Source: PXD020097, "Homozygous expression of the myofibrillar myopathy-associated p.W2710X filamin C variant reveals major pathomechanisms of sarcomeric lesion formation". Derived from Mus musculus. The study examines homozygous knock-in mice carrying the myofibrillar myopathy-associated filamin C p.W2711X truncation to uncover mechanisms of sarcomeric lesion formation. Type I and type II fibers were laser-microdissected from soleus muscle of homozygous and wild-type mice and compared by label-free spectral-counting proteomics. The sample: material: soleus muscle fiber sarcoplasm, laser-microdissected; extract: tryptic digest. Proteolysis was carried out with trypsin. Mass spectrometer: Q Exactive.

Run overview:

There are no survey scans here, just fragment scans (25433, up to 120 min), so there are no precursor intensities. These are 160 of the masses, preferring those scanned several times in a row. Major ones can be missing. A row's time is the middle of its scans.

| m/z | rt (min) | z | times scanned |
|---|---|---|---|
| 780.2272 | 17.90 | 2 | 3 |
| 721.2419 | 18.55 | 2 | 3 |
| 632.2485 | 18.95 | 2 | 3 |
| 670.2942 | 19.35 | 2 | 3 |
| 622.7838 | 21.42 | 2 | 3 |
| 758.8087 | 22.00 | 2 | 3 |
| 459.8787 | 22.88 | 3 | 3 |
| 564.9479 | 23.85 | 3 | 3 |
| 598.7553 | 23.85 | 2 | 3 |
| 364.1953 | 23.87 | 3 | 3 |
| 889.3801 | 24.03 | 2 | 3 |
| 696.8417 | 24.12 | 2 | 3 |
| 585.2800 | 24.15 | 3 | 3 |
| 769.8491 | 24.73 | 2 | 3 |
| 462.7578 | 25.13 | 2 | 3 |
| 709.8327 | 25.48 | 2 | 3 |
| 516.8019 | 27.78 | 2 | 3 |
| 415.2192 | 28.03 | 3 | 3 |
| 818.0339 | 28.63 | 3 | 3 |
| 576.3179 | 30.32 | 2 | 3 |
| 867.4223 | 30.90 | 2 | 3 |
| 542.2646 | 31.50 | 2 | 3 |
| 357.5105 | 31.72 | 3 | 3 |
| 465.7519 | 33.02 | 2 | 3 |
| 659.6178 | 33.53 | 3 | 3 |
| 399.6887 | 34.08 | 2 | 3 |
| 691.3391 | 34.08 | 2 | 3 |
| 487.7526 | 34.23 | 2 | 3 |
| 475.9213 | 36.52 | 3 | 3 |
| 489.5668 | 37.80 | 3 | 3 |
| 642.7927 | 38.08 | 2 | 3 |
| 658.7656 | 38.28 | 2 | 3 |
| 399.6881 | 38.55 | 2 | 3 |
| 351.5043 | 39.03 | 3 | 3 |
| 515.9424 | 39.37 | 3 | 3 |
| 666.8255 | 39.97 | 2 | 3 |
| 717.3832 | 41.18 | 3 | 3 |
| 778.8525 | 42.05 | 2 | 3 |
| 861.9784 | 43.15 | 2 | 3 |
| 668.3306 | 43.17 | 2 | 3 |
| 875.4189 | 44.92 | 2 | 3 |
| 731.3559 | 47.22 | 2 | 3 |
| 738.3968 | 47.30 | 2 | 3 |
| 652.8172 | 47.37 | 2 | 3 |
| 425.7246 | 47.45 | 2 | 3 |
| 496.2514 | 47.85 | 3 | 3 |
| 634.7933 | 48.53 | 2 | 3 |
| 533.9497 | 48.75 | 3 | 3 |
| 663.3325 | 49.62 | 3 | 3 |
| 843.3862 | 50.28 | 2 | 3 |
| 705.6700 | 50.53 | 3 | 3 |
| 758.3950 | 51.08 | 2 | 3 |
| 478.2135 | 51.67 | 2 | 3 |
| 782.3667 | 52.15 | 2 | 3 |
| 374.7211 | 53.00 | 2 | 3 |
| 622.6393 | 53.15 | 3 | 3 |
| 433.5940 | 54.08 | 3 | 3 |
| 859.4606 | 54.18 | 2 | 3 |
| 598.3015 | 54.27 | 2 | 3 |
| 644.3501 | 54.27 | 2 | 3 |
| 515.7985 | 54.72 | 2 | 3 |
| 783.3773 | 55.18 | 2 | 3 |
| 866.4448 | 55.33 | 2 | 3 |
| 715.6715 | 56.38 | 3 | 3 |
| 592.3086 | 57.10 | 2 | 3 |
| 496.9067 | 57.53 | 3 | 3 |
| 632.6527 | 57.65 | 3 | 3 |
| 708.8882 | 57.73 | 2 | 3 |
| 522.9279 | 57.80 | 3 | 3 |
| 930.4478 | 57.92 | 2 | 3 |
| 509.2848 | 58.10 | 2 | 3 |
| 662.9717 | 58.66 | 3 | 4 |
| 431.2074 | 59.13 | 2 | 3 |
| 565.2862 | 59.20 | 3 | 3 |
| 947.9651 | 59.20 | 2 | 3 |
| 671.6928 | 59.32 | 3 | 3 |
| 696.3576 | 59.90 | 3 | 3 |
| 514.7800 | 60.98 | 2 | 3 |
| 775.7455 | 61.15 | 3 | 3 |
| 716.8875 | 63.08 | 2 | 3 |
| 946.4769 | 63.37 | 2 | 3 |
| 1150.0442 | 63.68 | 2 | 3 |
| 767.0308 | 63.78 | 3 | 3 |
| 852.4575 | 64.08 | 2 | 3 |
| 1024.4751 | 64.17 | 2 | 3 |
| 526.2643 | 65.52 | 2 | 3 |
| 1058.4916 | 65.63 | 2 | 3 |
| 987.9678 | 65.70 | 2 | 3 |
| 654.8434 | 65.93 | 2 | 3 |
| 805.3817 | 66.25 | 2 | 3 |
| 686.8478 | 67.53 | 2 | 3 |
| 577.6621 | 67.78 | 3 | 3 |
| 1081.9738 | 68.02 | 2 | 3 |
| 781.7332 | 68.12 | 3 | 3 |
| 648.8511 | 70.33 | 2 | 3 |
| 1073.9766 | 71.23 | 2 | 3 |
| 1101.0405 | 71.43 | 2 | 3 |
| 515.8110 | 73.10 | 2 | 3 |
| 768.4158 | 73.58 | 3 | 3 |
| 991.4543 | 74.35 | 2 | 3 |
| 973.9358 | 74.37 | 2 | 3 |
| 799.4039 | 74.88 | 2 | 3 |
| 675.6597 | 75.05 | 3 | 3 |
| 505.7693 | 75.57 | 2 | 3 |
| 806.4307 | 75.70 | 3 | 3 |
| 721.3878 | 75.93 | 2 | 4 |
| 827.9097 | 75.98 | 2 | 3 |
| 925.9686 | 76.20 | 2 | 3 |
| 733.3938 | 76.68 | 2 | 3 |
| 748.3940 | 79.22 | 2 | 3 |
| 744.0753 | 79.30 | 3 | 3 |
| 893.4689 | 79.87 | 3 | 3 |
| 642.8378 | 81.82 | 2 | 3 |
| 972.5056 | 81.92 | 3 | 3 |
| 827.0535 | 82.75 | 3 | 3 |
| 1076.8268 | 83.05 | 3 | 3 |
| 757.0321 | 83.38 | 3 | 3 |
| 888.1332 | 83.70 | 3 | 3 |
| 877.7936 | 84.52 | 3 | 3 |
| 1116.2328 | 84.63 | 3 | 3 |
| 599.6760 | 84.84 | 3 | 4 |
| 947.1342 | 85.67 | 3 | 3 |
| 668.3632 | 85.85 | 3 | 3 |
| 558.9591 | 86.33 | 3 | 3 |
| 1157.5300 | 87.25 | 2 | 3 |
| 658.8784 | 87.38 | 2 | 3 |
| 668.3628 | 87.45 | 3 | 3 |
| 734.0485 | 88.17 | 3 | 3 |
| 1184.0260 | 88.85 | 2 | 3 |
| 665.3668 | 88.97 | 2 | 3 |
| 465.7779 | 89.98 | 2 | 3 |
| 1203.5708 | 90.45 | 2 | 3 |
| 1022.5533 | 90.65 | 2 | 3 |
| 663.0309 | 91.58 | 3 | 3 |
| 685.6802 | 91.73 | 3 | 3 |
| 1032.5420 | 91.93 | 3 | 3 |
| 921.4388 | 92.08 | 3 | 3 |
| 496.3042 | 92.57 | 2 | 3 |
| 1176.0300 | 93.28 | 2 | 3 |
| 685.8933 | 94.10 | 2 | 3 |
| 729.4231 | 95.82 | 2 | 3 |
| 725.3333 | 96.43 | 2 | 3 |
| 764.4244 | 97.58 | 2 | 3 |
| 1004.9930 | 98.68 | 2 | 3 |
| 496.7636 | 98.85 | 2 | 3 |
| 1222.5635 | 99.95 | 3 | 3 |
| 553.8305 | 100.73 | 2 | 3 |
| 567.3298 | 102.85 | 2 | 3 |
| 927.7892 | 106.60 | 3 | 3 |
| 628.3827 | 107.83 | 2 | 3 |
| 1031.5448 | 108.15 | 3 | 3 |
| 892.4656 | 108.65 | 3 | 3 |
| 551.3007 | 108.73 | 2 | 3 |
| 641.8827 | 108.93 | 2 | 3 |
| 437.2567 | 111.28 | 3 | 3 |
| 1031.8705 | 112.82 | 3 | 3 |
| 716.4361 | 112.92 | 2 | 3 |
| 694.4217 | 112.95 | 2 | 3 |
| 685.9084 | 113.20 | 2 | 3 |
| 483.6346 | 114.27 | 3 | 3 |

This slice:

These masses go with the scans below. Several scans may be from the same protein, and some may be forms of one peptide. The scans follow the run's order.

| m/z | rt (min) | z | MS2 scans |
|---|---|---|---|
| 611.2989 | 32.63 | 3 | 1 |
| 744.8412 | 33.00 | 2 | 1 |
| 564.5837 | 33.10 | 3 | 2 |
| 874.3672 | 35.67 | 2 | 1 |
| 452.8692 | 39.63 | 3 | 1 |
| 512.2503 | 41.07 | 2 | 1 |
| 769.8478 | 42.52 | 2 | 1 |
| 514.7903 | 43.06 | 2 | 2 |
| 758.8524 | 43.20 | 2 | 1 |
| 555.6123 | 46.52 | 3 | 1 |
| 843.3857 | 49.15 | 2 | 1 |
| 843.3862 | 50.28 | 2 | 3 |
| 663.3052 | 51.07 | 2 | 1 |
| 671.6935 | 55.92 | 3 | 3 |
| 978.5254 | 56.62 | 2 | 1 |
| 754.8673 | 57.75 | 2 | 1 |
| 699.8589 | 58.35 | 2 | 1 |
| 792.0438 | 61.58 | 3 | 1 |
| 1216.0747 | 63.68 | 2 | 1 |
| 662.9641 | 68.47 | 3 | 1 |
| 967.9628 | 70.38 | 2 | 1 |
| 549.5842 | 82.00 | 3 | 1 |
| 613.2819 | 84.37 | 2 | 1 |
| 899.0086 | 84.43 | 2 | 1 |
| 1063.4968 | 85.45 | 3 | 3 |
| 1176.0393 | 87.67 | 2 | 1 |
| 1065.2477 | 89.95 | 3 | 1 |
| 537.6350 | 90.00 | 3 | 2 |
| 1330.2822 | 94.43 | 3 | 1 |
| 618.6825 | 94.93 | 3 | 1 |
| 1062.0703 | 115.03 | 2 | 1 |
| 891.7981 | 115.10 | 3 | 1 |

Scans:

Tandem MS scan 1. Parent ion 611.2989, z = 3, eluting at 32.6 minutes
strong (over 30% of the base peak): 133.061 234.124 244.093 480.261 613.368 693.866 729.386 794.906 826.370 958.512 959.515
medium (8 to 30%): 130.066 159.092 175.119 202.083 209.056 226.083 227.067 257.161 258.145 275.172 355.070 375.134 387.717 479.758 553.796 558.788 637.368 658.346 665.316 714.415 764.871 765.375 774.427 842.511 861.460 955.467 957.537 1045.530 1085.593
Best match: DQMAATEQDKTPLQQK (0.99)
Peak assignments: b2-H2O at 226.083, b2-NH3 at 227.067, b2 at 244.093, y2-H2O at 257.161, y2-NH3 at 258.145, y2 at 275.172, b3 at 375.134, y5 at 613.368, y11 2+ at 658.346, y12 2+ at 693.866, y6 at 714.415, y13 2+ at 729.386, y14 2+ at 794.906, y7 at 842.511, y8 at 957.537, y9 at 1085.593
Looks chimeric with: NFPSHTVYVR (2+), giving y1 at 175.119, y5 at 637.368, y6 at 774.427, y7 at 861.460, y8 at 958.512

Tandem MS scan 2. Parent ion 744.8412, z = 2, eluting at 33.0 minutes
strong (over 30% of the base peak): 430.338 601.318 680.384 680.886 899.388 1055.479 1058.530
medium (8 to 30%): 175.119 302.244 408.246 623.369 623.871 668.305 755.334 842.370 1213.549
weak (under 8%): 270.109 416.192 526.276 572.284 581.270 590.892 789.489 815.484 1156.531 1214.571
Best match: AGFGTK[+27.9949]GSSSSMTSR (0.90)
Peak assignments: y1 at 175.119, b5-H2O at 416.192, b6-H2O at 572.284, y5 at 581.270, y6 at 668.305, y7 at 755.334, y8 at 842.370, y9 at 899.388, y10 at 1055.479, y11 at 1156.531, y12 at 1213.549

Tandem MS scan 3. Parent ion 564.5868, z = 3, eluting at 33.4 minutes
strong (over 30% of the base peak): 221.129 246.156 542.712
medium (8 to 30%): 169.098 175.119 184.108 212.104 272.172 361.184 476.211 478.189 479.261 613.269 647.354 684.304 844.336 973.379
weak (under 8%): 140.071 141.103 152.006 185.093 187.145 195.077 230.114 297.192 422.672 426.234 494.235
Best match: QTITFQEC[+57.0215]AHDDAR (0.99)
Peak assignments: y1 at 175.119, b2-H2O at 212.104, b2 at 230.114, y2 at 246.156, y3 at 361.184, y7 2+ at 422.672, b4-H2O at 426.234, y4 at 476.211, y8-H2O 2+ at 478.189, y9-NH3 2+ at 542.712, y5 at 613.269, y6 at 684.304, y7 at 844.336, y8 at 973.379

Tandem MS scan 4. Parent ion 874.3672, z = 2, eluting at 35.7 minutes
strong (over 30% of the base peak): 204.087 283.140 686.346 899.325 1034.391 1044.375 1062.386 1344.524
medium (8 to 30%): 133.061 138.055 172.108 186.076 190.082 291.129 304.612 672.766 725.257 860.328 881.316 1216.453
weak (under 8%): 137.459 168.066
Best match: none found

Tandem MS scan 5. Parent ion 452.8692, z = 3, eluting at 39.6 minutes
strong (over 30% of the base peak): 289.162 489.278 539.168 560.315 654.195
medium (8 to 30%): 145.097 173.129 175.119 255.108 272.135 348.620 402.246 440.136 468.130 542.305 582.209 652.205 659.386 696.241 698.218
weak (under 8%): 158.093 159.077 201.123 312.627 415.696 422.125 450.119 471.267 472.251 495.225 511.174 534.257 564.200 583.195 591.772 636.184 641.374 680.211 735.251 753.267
Best match: ATDAEADVASLNR with an aluminium ion in place of three protons (+23.958 Da) (unlocalised) (0.90)
Peak assignments: a2 at 145.097, y1-NH3 at 158.093, AS internal at 159.077, SL-CO internal at 173.129, y1 at 175.119, SL internal at 201.123, y2-NH3 at 272.135, y2 at 289.162, y3 at 402.246, y4-H2O at 471.267, y4-NH3 at 472.251, y4 at 489.278, y5-H2O at 542.305, y5 at 560.315, y6-H2O at 641.374, y6 at 659.386, b7-H2O at 680.211, b7 at 698.218

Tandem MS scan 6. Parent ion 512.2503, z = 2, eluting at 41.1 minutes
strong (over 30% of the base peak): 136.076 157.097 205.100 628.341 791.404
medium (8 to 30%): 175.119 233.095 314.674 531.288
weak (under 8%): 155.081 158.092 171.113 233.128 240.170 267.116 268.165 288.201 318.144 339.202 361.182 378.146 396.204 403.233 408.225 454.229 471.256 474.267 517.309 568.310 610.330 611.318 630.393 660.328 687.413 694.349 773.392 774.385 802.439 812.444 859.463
Best match: TMYPGIADR (0.50); TMYPGLADR (0.50)
Peak assignments (top candidate): imm(Y) at 136.076, PG internal at 155.081, y1-NH3 at 158.092, GI internal at 171.113, y1 at 175.119, a2 at 205.100, b2 at 233.095, PGI internal at 268.165, y6 2+ at 314.674, YPG internal at 318.144, PGIA internal at 339.202, y3 at 361.182, b3-H2O at 378.146, y7 2+ at 396.204, PGIAD internal at 454.229, y4 at 474.267, y5 at 531.288, y6-H2O at 610.330, y6-NH3 at 611.318, y6 at 628.341, y7-H2O at 773.392, y7-NH3 at 774.385, y7 at 791.404

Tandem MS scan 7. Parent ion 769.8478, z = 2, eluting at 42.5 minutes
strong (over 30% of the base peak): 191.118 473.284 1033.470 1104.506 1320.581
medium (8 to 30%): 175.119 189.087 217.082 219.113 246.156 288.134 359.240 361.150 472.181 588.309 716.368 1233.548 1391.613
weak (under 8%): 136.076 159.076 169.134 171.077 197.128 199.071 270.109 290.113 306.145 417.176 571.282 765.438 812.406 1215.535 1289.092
Best match: FASEAN[-17.0265]GYQDNIAR (0.70); none of these (0.30)
Peak assignments: imm(Y) at 136.076, AS internal at 159.076, y1 at 175.119, SE-CO internal at 189.087, a2 at 191.118, SE-H2O internal at 199.071, SE internal at 217.082, b2 at 219.113, y2 at 246.156, b3-H2O at 288.134, b3 at 306.145, y3 at 359.240, b4-H2O at 417.176, y4 at 473.284, y5-NH3 at 571.282, y5 at 588.309, y6 at 716.368, y9 at 1033.470, y10 at 1104.506, y11-H2O at 1215.535, y11 at 1233.548, y12 at 1320.581, y13 at 1391.613

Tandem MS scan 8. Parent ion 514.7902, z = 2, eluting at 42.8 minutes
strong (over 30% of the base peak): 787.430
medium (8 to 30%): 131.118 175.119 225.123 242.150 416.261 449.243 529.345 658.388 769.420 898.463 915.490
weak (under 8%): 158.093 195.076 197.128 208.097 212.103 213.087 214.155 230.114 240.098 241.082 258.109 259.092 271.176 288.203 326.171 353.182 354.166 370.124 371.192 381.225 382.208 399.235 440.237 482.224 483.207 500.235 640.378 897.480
Best match: LQEEIQLR (0.99)
Peak assignments: y1-NH3 at 158.093, y1 at 175.119, a2 at 214.155, b2-NH3 at 225.123, QE-CO internal at 230.114, QE-H2O internal at 240.098, EE-H2O internal at 241.082, b2 at 242.150, QE internal at 258.109, EE internal at 259.092, y2-NH3 at 271.176, y2 at 288.203, b3-H2O at 353.182, b3-NH3 at 354.166, b3 at 371.192, y3-NH3 at 399.235, y3 at 416.261, y7-H2O 2+ at 449.243, b4-H2O at 482.224, b4-NH3 at 483.207, b4 at 500.235, y4 at 529.345, y5-H2O at 640.378, y5 at 658.388, y6-H2O at 769.420, y6 at 787.430, y7-H2O at 897.480, y7-NH3 at 898.463, y7 at 915.490

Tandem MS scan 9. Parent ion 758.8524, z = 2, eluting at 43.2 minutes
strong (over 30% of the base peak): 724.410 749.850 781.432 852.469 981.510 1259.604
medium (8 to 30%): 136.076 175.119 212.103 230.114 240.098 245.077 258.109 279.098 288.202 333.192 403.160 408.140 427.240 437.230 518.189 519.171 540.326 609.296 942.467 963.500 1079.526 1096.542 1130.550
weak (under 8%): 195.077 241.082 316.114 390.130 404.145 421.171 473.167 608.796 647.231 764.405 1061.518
Best match: QEYDEAGPSIVH[+15.9949]R (0.75); none of these (0.25)
Peak assignments: imm(Y) at 136.076, y1 at 175.119, a2 at 230.114, b2-H2O at 240.098, b2-NH3 at 241.082, DE internal at 245.077, b2 at 258.109, YD internal at 279.098, DEA internal at 316.114, EYD-H2O internal at 390.130, b3-H2O at 403.160, b3-NH3 at 404.145, EYD internal at 408.140, b3 at 421.171, y3 at 427.240, b4-H2O at 518.189, b4-NH3 at 519.171, y4 at 540.326, b5-H2O at 647.231, y6 at 724.410, p-H2O 2+ at 749.850, y7-NH3 at 764.405, y7 at 781.432, y8 at 852.469, y9-H2O at 963.500, y9 at 981.510, y10 at 1096.542, y11 at 1259.604

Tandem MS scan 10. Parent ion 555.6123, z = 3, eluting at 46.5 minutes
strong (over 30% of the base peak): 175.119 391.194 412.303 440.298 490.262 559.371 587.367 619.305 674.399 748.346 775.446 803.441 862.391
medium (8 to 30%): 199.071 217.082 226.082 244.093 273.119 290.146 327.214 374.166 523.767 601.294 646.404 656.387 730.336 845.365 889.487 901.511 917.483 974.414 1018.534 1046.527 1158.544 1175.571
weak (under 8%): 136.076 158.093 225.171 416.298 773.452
Best match: RIGIFSENEEVTDR (0.99)
Peak assignments: y1-NH3 at 158.093, y1 at 175.119, SE-H2O internal at 199.071, SE internal at 217.082, EN-H2O internal at 226.082, EN internal at 244.093, y2-NH3 at 273.119, y2 at 290.146, b3 at 327.214, y3-NH3 at 374.166, y3 at 391.194, a4 at 412.303, b4 at 440.298, y4 at 490.262, b9 2+ at 523.767, a5 at 559.371, b5 at 587.367, y5-H2O at 601.294, y5 at 619.305, a6 at 646.404, b6-H2O at 656.387, b6 at 674.399, y6-H2O at 730.336, y6 at 748.346, a7 at 775.446, b7 at 803.441, y7-NH3 at 845.365, y7 at 862.391, a8 at 889.487, b8 at 917.483, y8-NH3 at 974.414, a9 at 1018.534, b9 at 1046.527, b10-NH3 at 1158.544, b10 at 1175.571

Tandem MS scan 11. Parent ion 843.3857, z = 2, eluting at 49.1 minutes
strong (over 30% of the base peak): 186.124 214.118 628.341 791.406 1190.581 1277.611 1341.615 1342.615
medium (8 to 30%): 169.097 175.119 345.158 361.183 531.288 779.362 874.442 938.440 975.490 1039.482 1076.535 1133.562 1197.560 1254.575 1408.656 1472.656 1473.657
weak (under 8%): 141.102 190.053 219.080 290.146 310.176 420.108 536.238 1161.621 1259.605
Best match: NVMSGGTTM[+15.9949]YPGIADR (0.99)
Peak assignments: y1 at 175.119, a2 at 186.124, b2 at 214.118, MS internal at 219.080, y2 at 290.146, b3 at 345.158, y3 at 361.183, y5 at 531.288, y6 at 628.341, y7 at 791.406, y8-CH4SO at 874.442, y8 at 938.440, y9-CH4SO at 975.490, y9 at 1039.482, y10-CH4SO at 1076.535, y11-CH4SO at 1133.562, y12-CH4SO at 1190.581, y11 at 1197.560, y12 at 1254.575, y13-CH4SO at 1277.611, y13 at 1341.615, y13 13C at 1342.615, y14-CH4SO at 1408.656, y14 at 1472.656, y14 13C at 1473.657

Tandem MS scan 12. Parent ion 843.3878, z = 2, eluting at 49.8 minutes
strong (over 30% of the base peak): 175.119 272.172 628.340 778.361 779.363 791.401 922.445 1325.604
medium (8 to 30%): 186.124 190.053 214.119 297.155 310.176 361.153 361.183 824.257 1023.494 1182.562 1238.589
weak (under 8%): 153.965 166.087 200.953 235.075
The same precursor as scan 11. A modification may sit on another residue here, which would move the fragments between the two sites. The peaks in common include that scan's b2, y1, y3, y6 and y7.
Best match: NVM[+15.9949]SGGTTMYPGIADR (0.99)
Peak assignments: y1 at 175.119, a2 at 186.124, b2 at 214.119, M[+15.9949]S internal at 235.075, b3-CH4SO at 297.155, b3 at 361.153, y3 at 361.183, y6 at 628.340, y7 at 791.401, y8 at 922.445, y9 at 1023.494, y12 at 1238.589

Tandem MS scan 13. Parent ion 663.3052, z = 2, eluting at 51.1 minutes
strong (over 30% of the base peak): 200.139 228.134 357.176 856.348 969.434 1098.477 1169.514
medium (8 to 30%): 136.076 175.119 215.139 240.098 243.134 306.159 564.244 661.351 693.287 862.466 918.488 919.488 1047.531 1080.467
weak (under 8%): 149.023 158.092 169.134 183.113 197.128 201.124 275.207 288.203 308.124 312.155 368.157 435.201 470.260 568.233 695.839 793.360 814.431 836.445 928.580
Best match: [+57.0215]-VAELYEEEMR (0.80); none of these (0.20)
Peak assignments: imm(Y) at 136.076, y1-NH3 at 158.092, y1 at 175.119, a2 at 200.139, EL-CO internal at 215.139, b2 at 228.134, EL internal at 243.134, y2 at 306.159, b3 at 357.176, y3 at 435.201, b4 at 470.260, y4 at 564.244, y5 at 693.287, y6 at 856.348, y7 at 969.434, y8-H2O at 1080.467, y8 at 1098.477, y9 at 1169.514

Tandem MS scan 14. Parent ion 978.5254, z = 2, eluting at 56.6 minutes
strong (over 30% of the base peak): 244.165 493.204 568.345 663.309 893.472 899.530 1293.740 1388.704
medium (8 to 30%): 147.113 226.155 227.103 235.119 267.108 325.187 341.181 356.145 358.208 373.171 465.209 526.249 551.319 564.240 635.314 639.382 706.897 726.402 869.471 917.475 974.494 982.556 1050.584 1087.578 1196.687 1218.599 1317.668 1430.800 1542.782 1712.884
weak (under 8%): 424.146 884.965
Best match: VAPEEHPTLLTEAPLNPK (0.99)
Peak assignments: y1 at 147.113, y2-H2O at 226.155, PE internal at 227.103, HP internal at 235.119, y2 at 244.165, EH internal at 267.108, PLN internal at 325.187, y3-NH3 at 341.181, PEE internal at 356.145, y3 at 358.208, EHPT internal at 465.209, PEEH internal at 493.204, b5 at 526.249, y5-NH3 at 551.319, y5 at 568.345, a6 at 635.314, y6 at 639.382, b6 at 663.309, y13-H2O 2+ at 706.897, y8 at 869.471, y16-NH3 2+ at 884.965, y16 2+ at 893.472, b9 at 974.494, y9 at 982.556, b10 at 1087.578, y11 at 1196.687, y12 at 1293.740, b12 at 1317.668, b13 at 1388.704, y13 at 1430.800, b16 at 1712.884

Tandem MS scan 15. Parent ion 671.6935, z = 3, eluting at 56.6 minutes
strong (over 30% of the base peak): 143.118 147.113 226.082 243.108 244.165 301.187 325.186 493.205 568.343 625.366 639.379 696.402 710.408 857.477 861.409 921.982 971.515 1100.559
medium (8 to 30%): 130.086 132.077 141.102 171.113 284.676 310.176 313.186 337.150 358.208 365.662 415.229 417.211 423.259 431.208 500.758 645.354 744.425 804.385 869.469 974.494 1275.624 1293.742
Best match: VAPEEHPTLLTE[+57.0215]APLNPK (0.35); VAPEEH[+57.0215]PTLLTEAPLNPK (0.10); none of these (0.55)
Peak assignments (top candidate): y1-NH3 at 130.086, a2 at 143.118, y1 at 147.113, b2 at 171.113, y2 at 244.165, y5 2+ at 284.676, PLN internal at 325.186, y3 at 358.208, b8 2+ at 431.208, PEEH internal at 493.205, y5 at 568.343, y6 at 639.379, b8 at 861.409, y16 2+ at 921.982, b9 at 974.494

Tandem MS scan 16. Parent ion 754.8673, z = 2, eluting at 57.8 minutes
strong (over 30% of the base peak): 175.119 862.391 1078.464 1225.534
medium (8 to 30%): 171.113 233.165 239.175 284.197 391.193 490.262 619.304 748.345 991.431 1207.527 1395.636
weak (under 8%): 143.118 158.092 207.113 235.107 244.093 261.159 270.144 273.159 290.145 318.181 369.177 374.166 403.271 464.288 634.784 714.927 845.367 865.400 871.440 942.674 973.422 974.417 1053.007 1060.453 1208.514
Compared with scan 10, the neutral mass is about 156.10 Da lighter. Shared peaks include scan 10's y1, y2, y3, y4, y5, y6 and y7. Moved by the same mass: scan 10's b3 to 171.113 (b2 here), b4 to 284.197 (b3 here).
Best match: IGIFSENEEVTDR (0.99)
Peak assignments: a2 at 143.118, y1-NH3 at 158.092, b2 at 171.113, y1 at 175.119, FS-CO internal at 207.113, IF-CO internal at 233.165, FS internal at 235.107, EN internal at 244.093, IF internal at 261.159, b3 at 284.197, y2 at 290.145, GIF internal at 318.181, y3-NH3 at 374.166, y3 at 391.193, y4 at 490.262, y5 at 619.304, y6 at 748.345, y7-NH3 at 845.367, y7 at 862.391, y8-H2O at 973.422, y8-H2O 13C at 974.417, y8 at 991.431, y9-H2O at 1060.453, y9 at 1078.464, y10-H2O at 1207.527, y10-NH3 at 1208.514, y10 at 1225.534, y12 at 1395.636

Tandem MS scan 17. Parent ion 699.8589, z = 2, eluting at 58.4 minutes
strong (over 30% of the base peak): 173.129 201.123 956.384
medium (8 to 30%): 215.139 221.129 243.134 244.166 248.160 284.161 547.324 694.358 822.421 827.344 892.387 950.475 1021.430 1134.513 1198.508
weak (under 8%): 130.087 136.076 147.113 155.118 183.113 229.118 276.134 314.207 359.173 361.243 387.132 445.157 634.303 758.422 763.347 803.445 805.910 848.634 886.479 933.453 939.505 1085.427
Best match: LSTFQQM[+15.9949]WITK (0.98)
Peak assignments: y1-NH3 at 130.087, y1 at 147.113, a2 at 173.129, b2-H2O at 183.113, b2 at 201.123, IT internal at 215.139, y2 at 248.160, FQ internal at 276.134, b3-H2O at 284.161, y3 at 361.243, y4 at 547.324, y5 at 694.358, y6-CH4SO at 758.422, y6 at 822.421, y7-CH4SO at 886.479, y7-NH3 at 933.453, y7 at 950.475

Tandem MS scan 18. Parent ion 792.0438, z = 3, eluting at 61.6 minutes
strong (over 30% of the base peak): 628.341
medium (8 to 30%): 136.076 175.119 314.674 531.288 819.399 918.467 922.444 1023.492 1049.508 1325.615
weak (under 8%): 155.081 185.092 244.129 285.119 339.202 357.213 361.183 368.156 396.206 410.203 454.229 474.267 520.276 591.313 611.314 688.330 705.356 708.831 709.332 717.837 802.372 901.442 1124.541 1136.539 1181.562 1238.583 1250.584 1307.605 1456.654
Against scan 12, the neutral mass is about 688.35 Da heavier. Recurring here: that scan's y1, y3, y6, y8, y9 and y12. Shifted by that mass: that scan's b3 to 1049.508 (b9 here).
Best match: KDLYANNVMSGGTTMYPGIADR (0.99)
Peak assignments: imm(Y) at 136.076, PG internal at 155.081, y1 at 175.119, b2 at 244.129, y6 2+ at 314.674, b3-H2O at 339.202, b3 at 357.213, y3 at 361.183, y7 2+ at 396.206, b7 2+ at 410.203, PGIAD internal at 454.229, y4 at 474.267, b4 at 520.276, y5 at 531.288, b5 at 591.313, y6-NH3 at 611.314, y6 at 628.341, b6-NH3 at 688.330, b6 at 705.356, b14-H2O 2+ at 717.837, b7-NH3 at 802.372, b7 at 819.399, b8-NH3 at 901.442, b8 at 918.467, y8 at 922.444, y9 at 1023.492, b9 at 1049.508, y10 at 1124.541, b10 at 1136.539, y11 at 1181.562, y12 at 1238.583, b12 at 1250.584, y13-H2O at 1307.605, y13 at 1325.615, y14 at 1456.654

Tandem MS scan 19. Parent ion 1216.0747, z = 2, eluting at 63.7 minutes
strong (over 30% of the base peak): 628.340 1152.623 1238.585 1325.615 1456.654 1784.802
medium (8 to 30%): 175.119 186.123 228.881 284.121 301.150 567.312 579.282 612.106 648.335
Best match: [+57.0215]-KDLYANNVMSGGTTMYPGIADR (0.35); none of these (0.65)
Peak assignments: y1 at 175.119, b1 at 186.123, b2-NH3 at 284.121, b2 at 301.150, y6 at 628.340, b5 at 648.335, y12 at 1238.585, y13 at 1325.615, y14 at 1456.654

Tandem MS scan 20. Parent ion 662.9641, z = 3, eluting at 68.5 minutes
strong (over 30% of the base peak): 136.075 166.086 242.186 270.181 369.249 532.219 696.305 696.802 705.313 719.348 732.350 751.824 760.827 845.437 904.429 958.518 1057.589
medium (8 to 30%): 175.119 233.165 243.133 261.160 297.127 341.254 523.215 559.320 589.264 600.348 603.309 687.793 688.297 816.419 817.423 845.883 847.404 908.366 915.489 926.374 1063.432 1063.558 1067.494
Best match: EGSSHNWQHITDQIGMF (0.90)
Peak assignments: y1 at 166.086, y2 at 297.127, b9-H2O 2+ at 523.215, b9 2+ at 532.219, b12-H2O 2+ at 687.793, b12-H2O 2+ 13C at 688.297, b12 2+ at 696.802, b13-H2O 2+ at 751.824, b13 2+ at 760.827, b15 2+ at 845.883, b8-H2O at 908.366, b8 at 926.374, b9 at 1063.432

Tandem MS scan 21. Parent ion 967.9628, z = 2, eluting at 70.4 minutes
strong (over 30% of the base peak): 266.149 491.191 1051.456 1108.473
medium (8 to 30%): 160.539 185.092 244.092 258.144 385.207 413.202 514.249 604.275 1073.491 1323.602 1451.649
Best match: SLPSVETLGC[+57.0215]TSVIC[+57.0215]SD[-18.0106]K (0.30); SLPSVETLGC[+57.0215]TSVIC[+57.0215]S[-18.0106]DK (0.10); none of these (0.60)
Peak assignments (top candidate): PS internal at 185.092, b4 at 385.207, PSVE internal at 413.202, y4 at 491.191, PSVET internal at 514.249, y5 at 604.275, y9 at 1051.456, y10 at 1108.473, y13 at 1451.649

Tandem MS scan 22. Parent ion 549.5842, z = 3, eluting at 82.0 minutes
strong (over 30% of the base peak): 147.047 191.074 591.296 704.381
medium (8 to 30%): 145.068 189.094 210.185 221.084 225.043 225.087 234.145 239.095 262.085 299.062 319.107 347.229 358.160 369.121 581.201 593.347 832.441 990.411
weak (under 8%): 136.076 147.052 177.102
Best match: TC[+57.0215]GFDFSGALEDISK (0.99)
Peak assignments: y2 at 234.145, b2 at 262.085, b3 at 319.107, y3 at 347.229, LED internal at 358.160, b5 at 581.201, y5 at 591.296, y6 at 704.381, y8 at 832.441

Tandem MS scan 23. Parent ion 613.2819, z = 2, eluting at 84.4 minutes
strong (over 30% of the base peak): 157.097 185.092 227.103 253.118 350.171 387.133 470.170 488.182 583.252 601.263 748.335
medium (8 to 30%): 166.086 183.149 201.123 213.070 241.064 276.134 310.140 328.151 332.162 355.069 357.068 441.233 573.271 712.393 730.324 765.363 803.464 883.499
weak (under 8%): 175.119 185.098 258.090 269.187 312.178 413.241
Best match: C[+57.0215]PETLFQPSF (0.99)
Peak assignments: PS-CO internal at 157.097, y1 at 166.086, PS internal at 185.092, PE internal at 227.103, y2 at 253.118, b2 at 258.090, FQ internal at 276.134, PET-H2O internal at 310.140, PET internal at 328.151, y3-H2O at 332.162, y3 at 350.171, b3 at 387.133, PETL internal at 441.233, b4-H2O at 470.170, b4 at 488.182, a5 at 573.271, b5-H2O at 583.252, b5 at 601.263, b6-H2O at 730.324, b6 at 748.335

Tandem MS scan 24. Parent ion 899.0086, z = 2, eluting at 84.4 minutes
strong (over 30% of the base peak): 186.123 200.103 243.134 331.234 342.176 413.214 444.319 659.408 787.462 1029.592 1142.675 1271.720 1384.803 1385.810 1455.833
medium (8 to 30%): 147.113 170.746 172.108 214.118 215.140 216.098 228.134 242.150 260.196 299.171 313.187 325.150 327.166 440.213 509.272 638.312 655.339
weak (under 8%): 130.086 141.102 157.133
Best match: NVQALEIELQSQLALK (0.99)
Peak assignments: y1-NH3 at 130.086, y1 at 147.113, QA-CO internal at 172.108, a2 at 186.123, QA internal at 200.103, b2 at 214.118, LE-CO internal at 215.140, QS internal at 216.098, VQ internal at 228.134, LQ internal at 242.150, LE internal at 243.134, y2 at 260.196, VQA internal at 299.171, QAL internal at 313.187, b3-NH3 at 325.150, y3 at 331.234, b3 at 342.176, b4 at 413.214, y4 at 444.319, b5-NH3 at 509.272, b6-NH3 at 638.312, b6 at 655.339, y6 at 659.408, y7 at 787.462, y9 at 1029.592, y10 at 1142.675, y11 at 1271.720, y12 at 1384.803, y12 13C at 1385.810, y13 at 1455.833

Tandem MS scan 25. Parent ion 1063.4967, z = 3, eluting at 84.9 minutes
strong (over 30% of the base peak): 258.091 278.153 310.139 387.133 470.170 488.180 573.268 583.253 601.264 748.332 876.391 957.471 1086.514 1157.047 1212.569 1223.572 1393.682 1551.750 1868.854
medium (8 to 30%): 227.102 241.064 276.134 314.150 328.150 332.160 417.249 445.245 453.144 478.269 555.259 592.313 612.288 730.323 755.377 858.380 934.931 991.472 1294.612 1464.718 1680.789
Compared with scan 23, this peptide measures about 1962.92 Da heavier. Shared peaks include scan 23's b2, b3, b4, b5 and b6.
Best match: C[+57.0215]PETLFQPSFIGMESAGIHETTYNSIMK (0.99)
Peak assignments: PE internal at 227.102, b2 at 258.091, FQ internal at 276.134, y2 at 278.153, PET-H2O internal at 310.139, PSF-H2O internal at 314.150, PET internal at 328.150, PSF internal at 332.160, b3 at 387.133, PSFI internal at 445.245, b4-H2O at 470.170, y4 at 478.269, b4 at 488.180, a5 at 573.268, b5-H2O at 583.253, y5 at 592.313, b5 at 601.264, y10 2+ at 612.288, b6-H2O at 730.323, b6 at 748.332, y6 at 755.377, b7-H2O at 858.380, b7 at 876.391, y17 2+ at 934.931, y8 at 957.471, y18 2+ at 991.472, y9 at 1086.514, y21 2+ at 1157.047, y22-NH3 2+ at 1212.569, y10 at 1223.572, y23 2+ at 1294.612, y12 at 1393.682, y13 at 1464.718, y14 at 1551.750, y15 at 1680.789, y17 at 1868.854

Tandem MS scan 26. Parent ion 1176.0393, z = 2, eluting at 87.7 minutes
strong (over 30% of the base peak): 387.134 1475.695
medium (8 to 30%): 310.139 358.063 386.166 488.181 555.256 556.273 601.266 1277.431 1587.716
Against scan 25, the neutral mass is about 837.40 Da lighter. The peaks in common include scan 25's b3, b4 and b5. Shifted by that mass: scan 25's y10 to 386.166 (y3 here), y12 to 556.273 (y5 here).
Best match: C[+57.0215]PETLFQPSFIGMESAGIHET (0.90)
Peak assignments: y3 at 386.166, b3 at 387.134, b4 at 488.181, y5 at 556.273, b5 at 601.266, y14 at 1475.695

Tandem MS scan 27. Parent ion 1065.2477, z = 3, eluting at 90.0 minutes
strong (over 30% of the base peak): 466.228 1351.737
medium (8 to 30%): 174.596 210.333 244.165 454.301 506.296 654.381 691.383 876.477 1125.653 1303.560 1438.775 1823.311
Best match: KYTLPPGVDPTLVSSSLSPEGTLTVEAPLPK (0.90)
Peak assignments: y2 at 244.165, y4 at 454.301, PPGVD internal at 466.228, b4 at 506.296, y6 at 654.381, b13 2+ at 691.383, y11 at 1125.653, y13 at 1351.737, y14 at 1438.775

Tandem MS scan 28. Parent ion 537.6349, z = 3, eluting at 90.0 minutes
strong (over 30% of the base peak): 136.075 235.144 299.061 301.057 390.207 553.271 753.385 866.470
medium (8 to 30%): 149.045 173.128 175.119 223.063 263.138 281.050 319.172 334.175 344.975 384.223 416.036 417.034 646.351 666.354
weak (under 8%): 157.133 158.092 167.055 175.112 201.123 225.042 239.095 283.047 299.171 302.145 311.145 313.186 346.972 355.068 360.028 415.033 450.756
Best match: YVAIQAVLSLYASGR (0.99)
Peak assignments: imm(Y) at 136.075, y1-NH3 at 158.092, LS-CO internal at 173.128, y1 at 175.119, LS internal at 201.123, a2 at 235.144, b2 at 263.138, QAV internal at 299.171, y3-NH3 at 302.145, AIQ internal at 313.186, y3 at 319.172, b3 at 334.175, AIQA internal at 384.223, y4 at 390.207, y5 at 553.271, b6 at 646.351, y6 at 666.354, y7 at 753.385, y8 at 866.470

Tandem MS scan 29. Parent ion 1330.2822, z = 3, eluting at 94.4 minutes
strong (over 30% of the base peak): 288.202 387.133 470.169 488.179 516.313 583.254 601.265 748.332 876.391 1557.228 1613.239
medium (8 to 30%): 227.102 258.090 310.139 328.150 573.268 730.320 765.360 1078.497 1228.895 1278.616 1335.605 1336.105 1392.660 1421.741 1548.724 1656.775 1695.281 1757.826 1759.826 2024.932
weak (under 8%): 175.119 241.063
Best match: C[+57.0215]PETLFQPSFIGMESAGIHETTYNSIMK[+27.9949]C[+57.0215]DIDIR (0.40); none of these (0.60)
Peak assignments: y1 at 175.119, PE internal at 227.102, b2 at 258.090, y2 at 288.202, PET-H2O internal at 310.139, PET internal at 328.150, b3 at 387.133, b4-H2O at 470.169, b4 at 488.179, y4 at 516.313, a5 at 573.268, b5-H2O at 583.254, b5 at 601.265, b6-H2O at 730.320, b6 at 748.332, b7 at 876.391, y8 at 1078.497, y10 at 1278.616, y11 at 1392.660, y27 2+ at 1557.228, y13 at 1656.775, y14 at 1757.826

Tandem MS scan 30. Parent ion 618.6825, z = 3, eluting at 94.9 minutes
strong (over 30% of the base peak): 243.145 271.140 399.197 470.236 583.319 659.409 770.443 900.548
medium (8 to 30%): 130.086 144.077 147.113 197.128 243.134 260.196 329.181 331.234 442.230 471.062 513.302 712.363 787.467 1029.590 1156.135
Compared with scan 24, this peptide measures about 57.02 Da heavier. Shared peaks include scan 24's y1, y2, y3, y6, y7 and y9. Shifted by that mass: scan 24's b2 to 271.140, b3 to 399.197, b4 to 470.236, b6 to 712.363.
Best match: [+57.0215]-NVQALEIELQSQLALK (0.75); none of these (0.25)
Peak assignments: y1-NH3 at 130.086, a1 at 144.077, y1 at 147.113, LE internal at 243.134, a2 at 243.145, y2 at 260.196, b2 at 271.140, LQS internal at 329.181, y3 at 331.234, b3 at 399.197, QALE internal at 442.230, b4 at 470.236, b5 at 583.319, y6 at 659.409, b6 at 712.363, y7-NH3 at 770.443, y7 at 787.467, y8 at 900.548, y9 at 1029.590

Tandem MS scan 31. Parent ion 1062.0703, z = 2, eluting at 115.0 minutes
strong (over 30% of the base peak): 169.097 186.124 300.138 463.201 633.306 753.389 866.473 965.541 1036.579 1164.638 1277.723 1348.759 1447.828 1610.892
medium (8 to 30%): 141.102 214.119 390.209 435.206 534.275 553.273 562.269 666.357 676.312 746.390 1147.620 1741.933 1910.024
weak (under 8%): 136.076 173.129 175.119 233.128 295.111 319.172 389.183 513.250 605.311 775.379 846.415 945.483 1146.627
Against scan 28, this peptide measures about 512.24 Da heavier. The peaks in common include that scan's y1, y3, y4, y5, y6, y7 and y8. Moved by the same mass: that scan's b2 to 775.379 (b7 here), b3 to 846.415 (b8 here).
Best match: NVPAMYVAIQAVLSLYASGR (0.99)
Peak assignments: imm(Y) at 136.076, PA-CO internal at 141.102, PA internal at 169.097, y1 at 175.119, a2 at 186.124, b2 at 214.119, MY internal at 295.111, PAM internal at 300.138, y3 at 319.172, y4 at 390.209, PAMY internal at 463.201, b5 at 513.250, y5 at 553.273, PAMYV internal at 562.269, PAMYVA internal at 633.306, y6 at 666.357, b6 at 676.312, y7 at 753.389, b7 at 775.379, b8 at 846.415, y8 at 866.473, y9 at 965.541, y10 at 1036.579, y11-H2O at 1146.627, y11-NH3 at 1147.620, y11 at 1164.638, y12 at 1277.723, y13 at 1348.759, y14 at 1447.828, y15 at 1610.892, y16 at 1741.933, y18 at 1910.024

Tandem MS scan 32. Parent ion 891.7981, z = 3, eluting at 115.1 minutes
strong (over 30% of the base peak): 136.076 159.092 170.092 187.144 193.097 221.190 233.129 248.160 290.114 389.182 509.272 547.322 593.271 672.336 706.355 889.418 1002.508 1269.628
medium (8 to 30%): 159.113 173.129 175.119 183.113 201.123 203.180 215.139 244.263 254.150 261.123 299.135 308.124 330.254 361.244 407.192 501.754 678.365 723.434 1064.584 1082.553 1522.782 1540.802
Best match: [+57.0215]-YSVWIGGSILASLSTFQQMWITK (0.40); none of these (0.60)
Peak assignments: imm(Y) at 136.076, imm(W) at 159.092, SI-CO internal at 173.129, SI-H2O internal at 183.113, IT-CO internal at 187.144, a1 at 193.097, SI internal at 201.123, IT internal at 215.139, y2 at 248.160, b2-H2O at 290.114, b2 at 308.124, y3 at 361.244, b3-H2O at 389.182, b3 at 407.192, y4 at 547.322, b4 at 593.271, y5 at 678.365, b5 at 706.355, b8-H2O at 889.418, b9-H2O at 1002.508, y10 at 1269.628, y13-H2O at 1522.782

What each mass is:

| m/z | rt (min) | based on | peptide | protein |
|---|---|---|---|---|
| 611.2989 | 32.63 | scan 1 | DQMAATEQDKTPLQQK | Atp2a1 |
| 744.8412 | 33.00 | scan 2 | AGFGTK[+27.9949]GSSSSMTSR | Des |
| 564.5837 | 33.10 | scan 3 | QTITFQEC[+57.0215]AHDDAR | Nid1 |
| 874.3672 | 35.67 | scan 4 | not assigned | - |
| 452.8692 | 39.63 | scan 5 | ATDAEADVASLNR with an aluminium ion in place of three protons (+23.958 Da) (unlocalised) | Tpm1 (or a close relative) |
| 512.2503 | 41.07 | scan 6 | TMYPGIADR (I or L uncertain) | Acta1 (or a close relative) |
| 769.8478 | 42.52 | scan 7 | FASEAN[-17.0265]GYQDNIAR (uncertain) | Des, if the peptide is right |
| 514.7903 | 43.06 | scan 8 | LQEEIQLR | Des |
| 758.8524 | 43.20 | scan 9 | QEYDEAGPSIVH[+15.9949]R (uncertain) | Acta1 (or a close relative), if the peptide is right |
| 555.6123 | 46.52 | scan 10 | RIGIFSENEEVTDR | Atp2a1 |
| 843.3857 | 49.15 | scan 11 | NVMSGGTTM[+15.9949]YPGIADR | Acta1 |
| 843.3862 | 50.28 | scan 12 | NVM[+15.9949]SGGTTMYPGIADR | Acta1 |
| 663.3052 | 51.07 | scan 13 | [+57.0215]-VAELYEEEMR (uncertain) | Des, if the peptide is right |
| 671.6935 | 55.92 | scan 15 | VAPEEHPTLLTE[+57.0215]APLNPK (only a guess) | Acta1 (or a close relative), if the peptide is right |
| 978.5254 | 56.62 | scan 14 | VAPEEHPTLLTEAPLNPK | Acta1 (or a close relative) |
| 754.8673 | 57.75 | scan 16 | IGIFSENEEVTDR | Atp2a1 |
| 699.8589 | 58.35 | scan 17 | LSTFQQM[+15.9949]WITK | Acta1 |
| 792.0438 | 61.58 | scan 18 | KDLYANNVMSGGTTMYPGIADR | Acta1 |
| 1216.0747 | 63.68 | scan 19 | [+57.0215]-KDLYANNVMSGGTTMYPGIADR (only a guess) | Acta1, if the peptide is right |
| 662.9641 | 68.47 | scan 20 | EGSSHNWQHITDQIGMF | Got2 |
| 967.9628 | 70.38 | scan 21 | SLPSVETLGC[+57.0215]TSVIC[+57.0215]SD[-18.0106]K (only a guess) | Atp2a1 (or a close relative), if the peptide is right |
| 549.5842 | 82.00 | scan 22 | TC[+57.0215]GFDFSGALEDISK | Got2 |
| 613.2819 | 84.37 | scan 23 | C[+57.0215]PETLFQPSF | Acta1 (or a close relative) |
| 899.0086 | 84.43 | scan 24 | NVQALEIELQSQLALK | KRT10 of Homo sapiens (or a close relative), a contaminant |
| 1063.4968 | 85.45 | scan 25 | C[+57.0215]PETLFQPSFIGMESAGIHETTYNSIMK | Acta1 (or a close relative) |
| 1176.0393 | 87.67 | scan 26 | C[+57.0215]PETLFQPSFIGMESAGIHET | Acta1 (or a close relative) |
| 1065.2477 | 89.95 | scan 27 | KYTLPPGVDPTLVSSSLSPEGTLTVEAPLPK | Hspb1 |
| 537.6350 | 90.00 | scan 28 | YVAIQAVLSLYASGR | Acta1 (or a close relative) |
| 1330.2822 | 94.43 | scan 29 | C[+57.0215]PETLFQPSFIGMESAGIHETTYNSIMK[+27.9949]C[+57.0215]DIDIR (only a guess) | Acta1 (or a close relative), if the peptide is right |
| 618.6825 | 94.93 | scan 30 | [+57.0215]-NVQALEIELQSQLALK (uncertain) | KRT10 of Homo sapiens (or a close relative), a contaminant, if the peptide is right |
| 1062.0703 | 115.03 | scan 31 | NVPAMYVAIQAVLSLYASGR | Acta1 (or a close relative) |
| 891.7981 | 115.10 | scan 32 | [+57.0215]-YSVWIGGSILASLSTFQQMWITK (only a guess) | Acta1, if the peptide is right |

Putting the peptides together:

- Scans 1, 10 and 16: 3 peptides of Sarcoplasmic/endoplasmic reticulum calcium ATPase 1 (Atp2a1, Q8R429). These scans cover residues 237-252 and 638-651 of its 994 residues. Scan 21 may belong here too.
- Scans 2 and 8: 2 peptides of Desmin (Des, P31001). These scans cover residues 38-52 and 193-200 of its 469 residues. Scans 7 and 13 may belong here too.
- Scans 6, 11, 12, 14, 17, 18, 23, 25, 26, 28 and 31: 10 peptides of Actin, alpha skeletal muscle (Acta1, P68134). These scans cover residues 98-115, 130-149, 259-286, 293-314 and 351-361 of its 377 residues. 7 of the peptides could also come from a close relative. Scans 9, 15, 19, 29 and 32 may belong here too.
- Scans 20 and 22: 2 peptides of Aspartate aminotransferase, mitochondrial (Got2, P05202). These scans cover residues 186-200 and 365-381 of its 430 residues.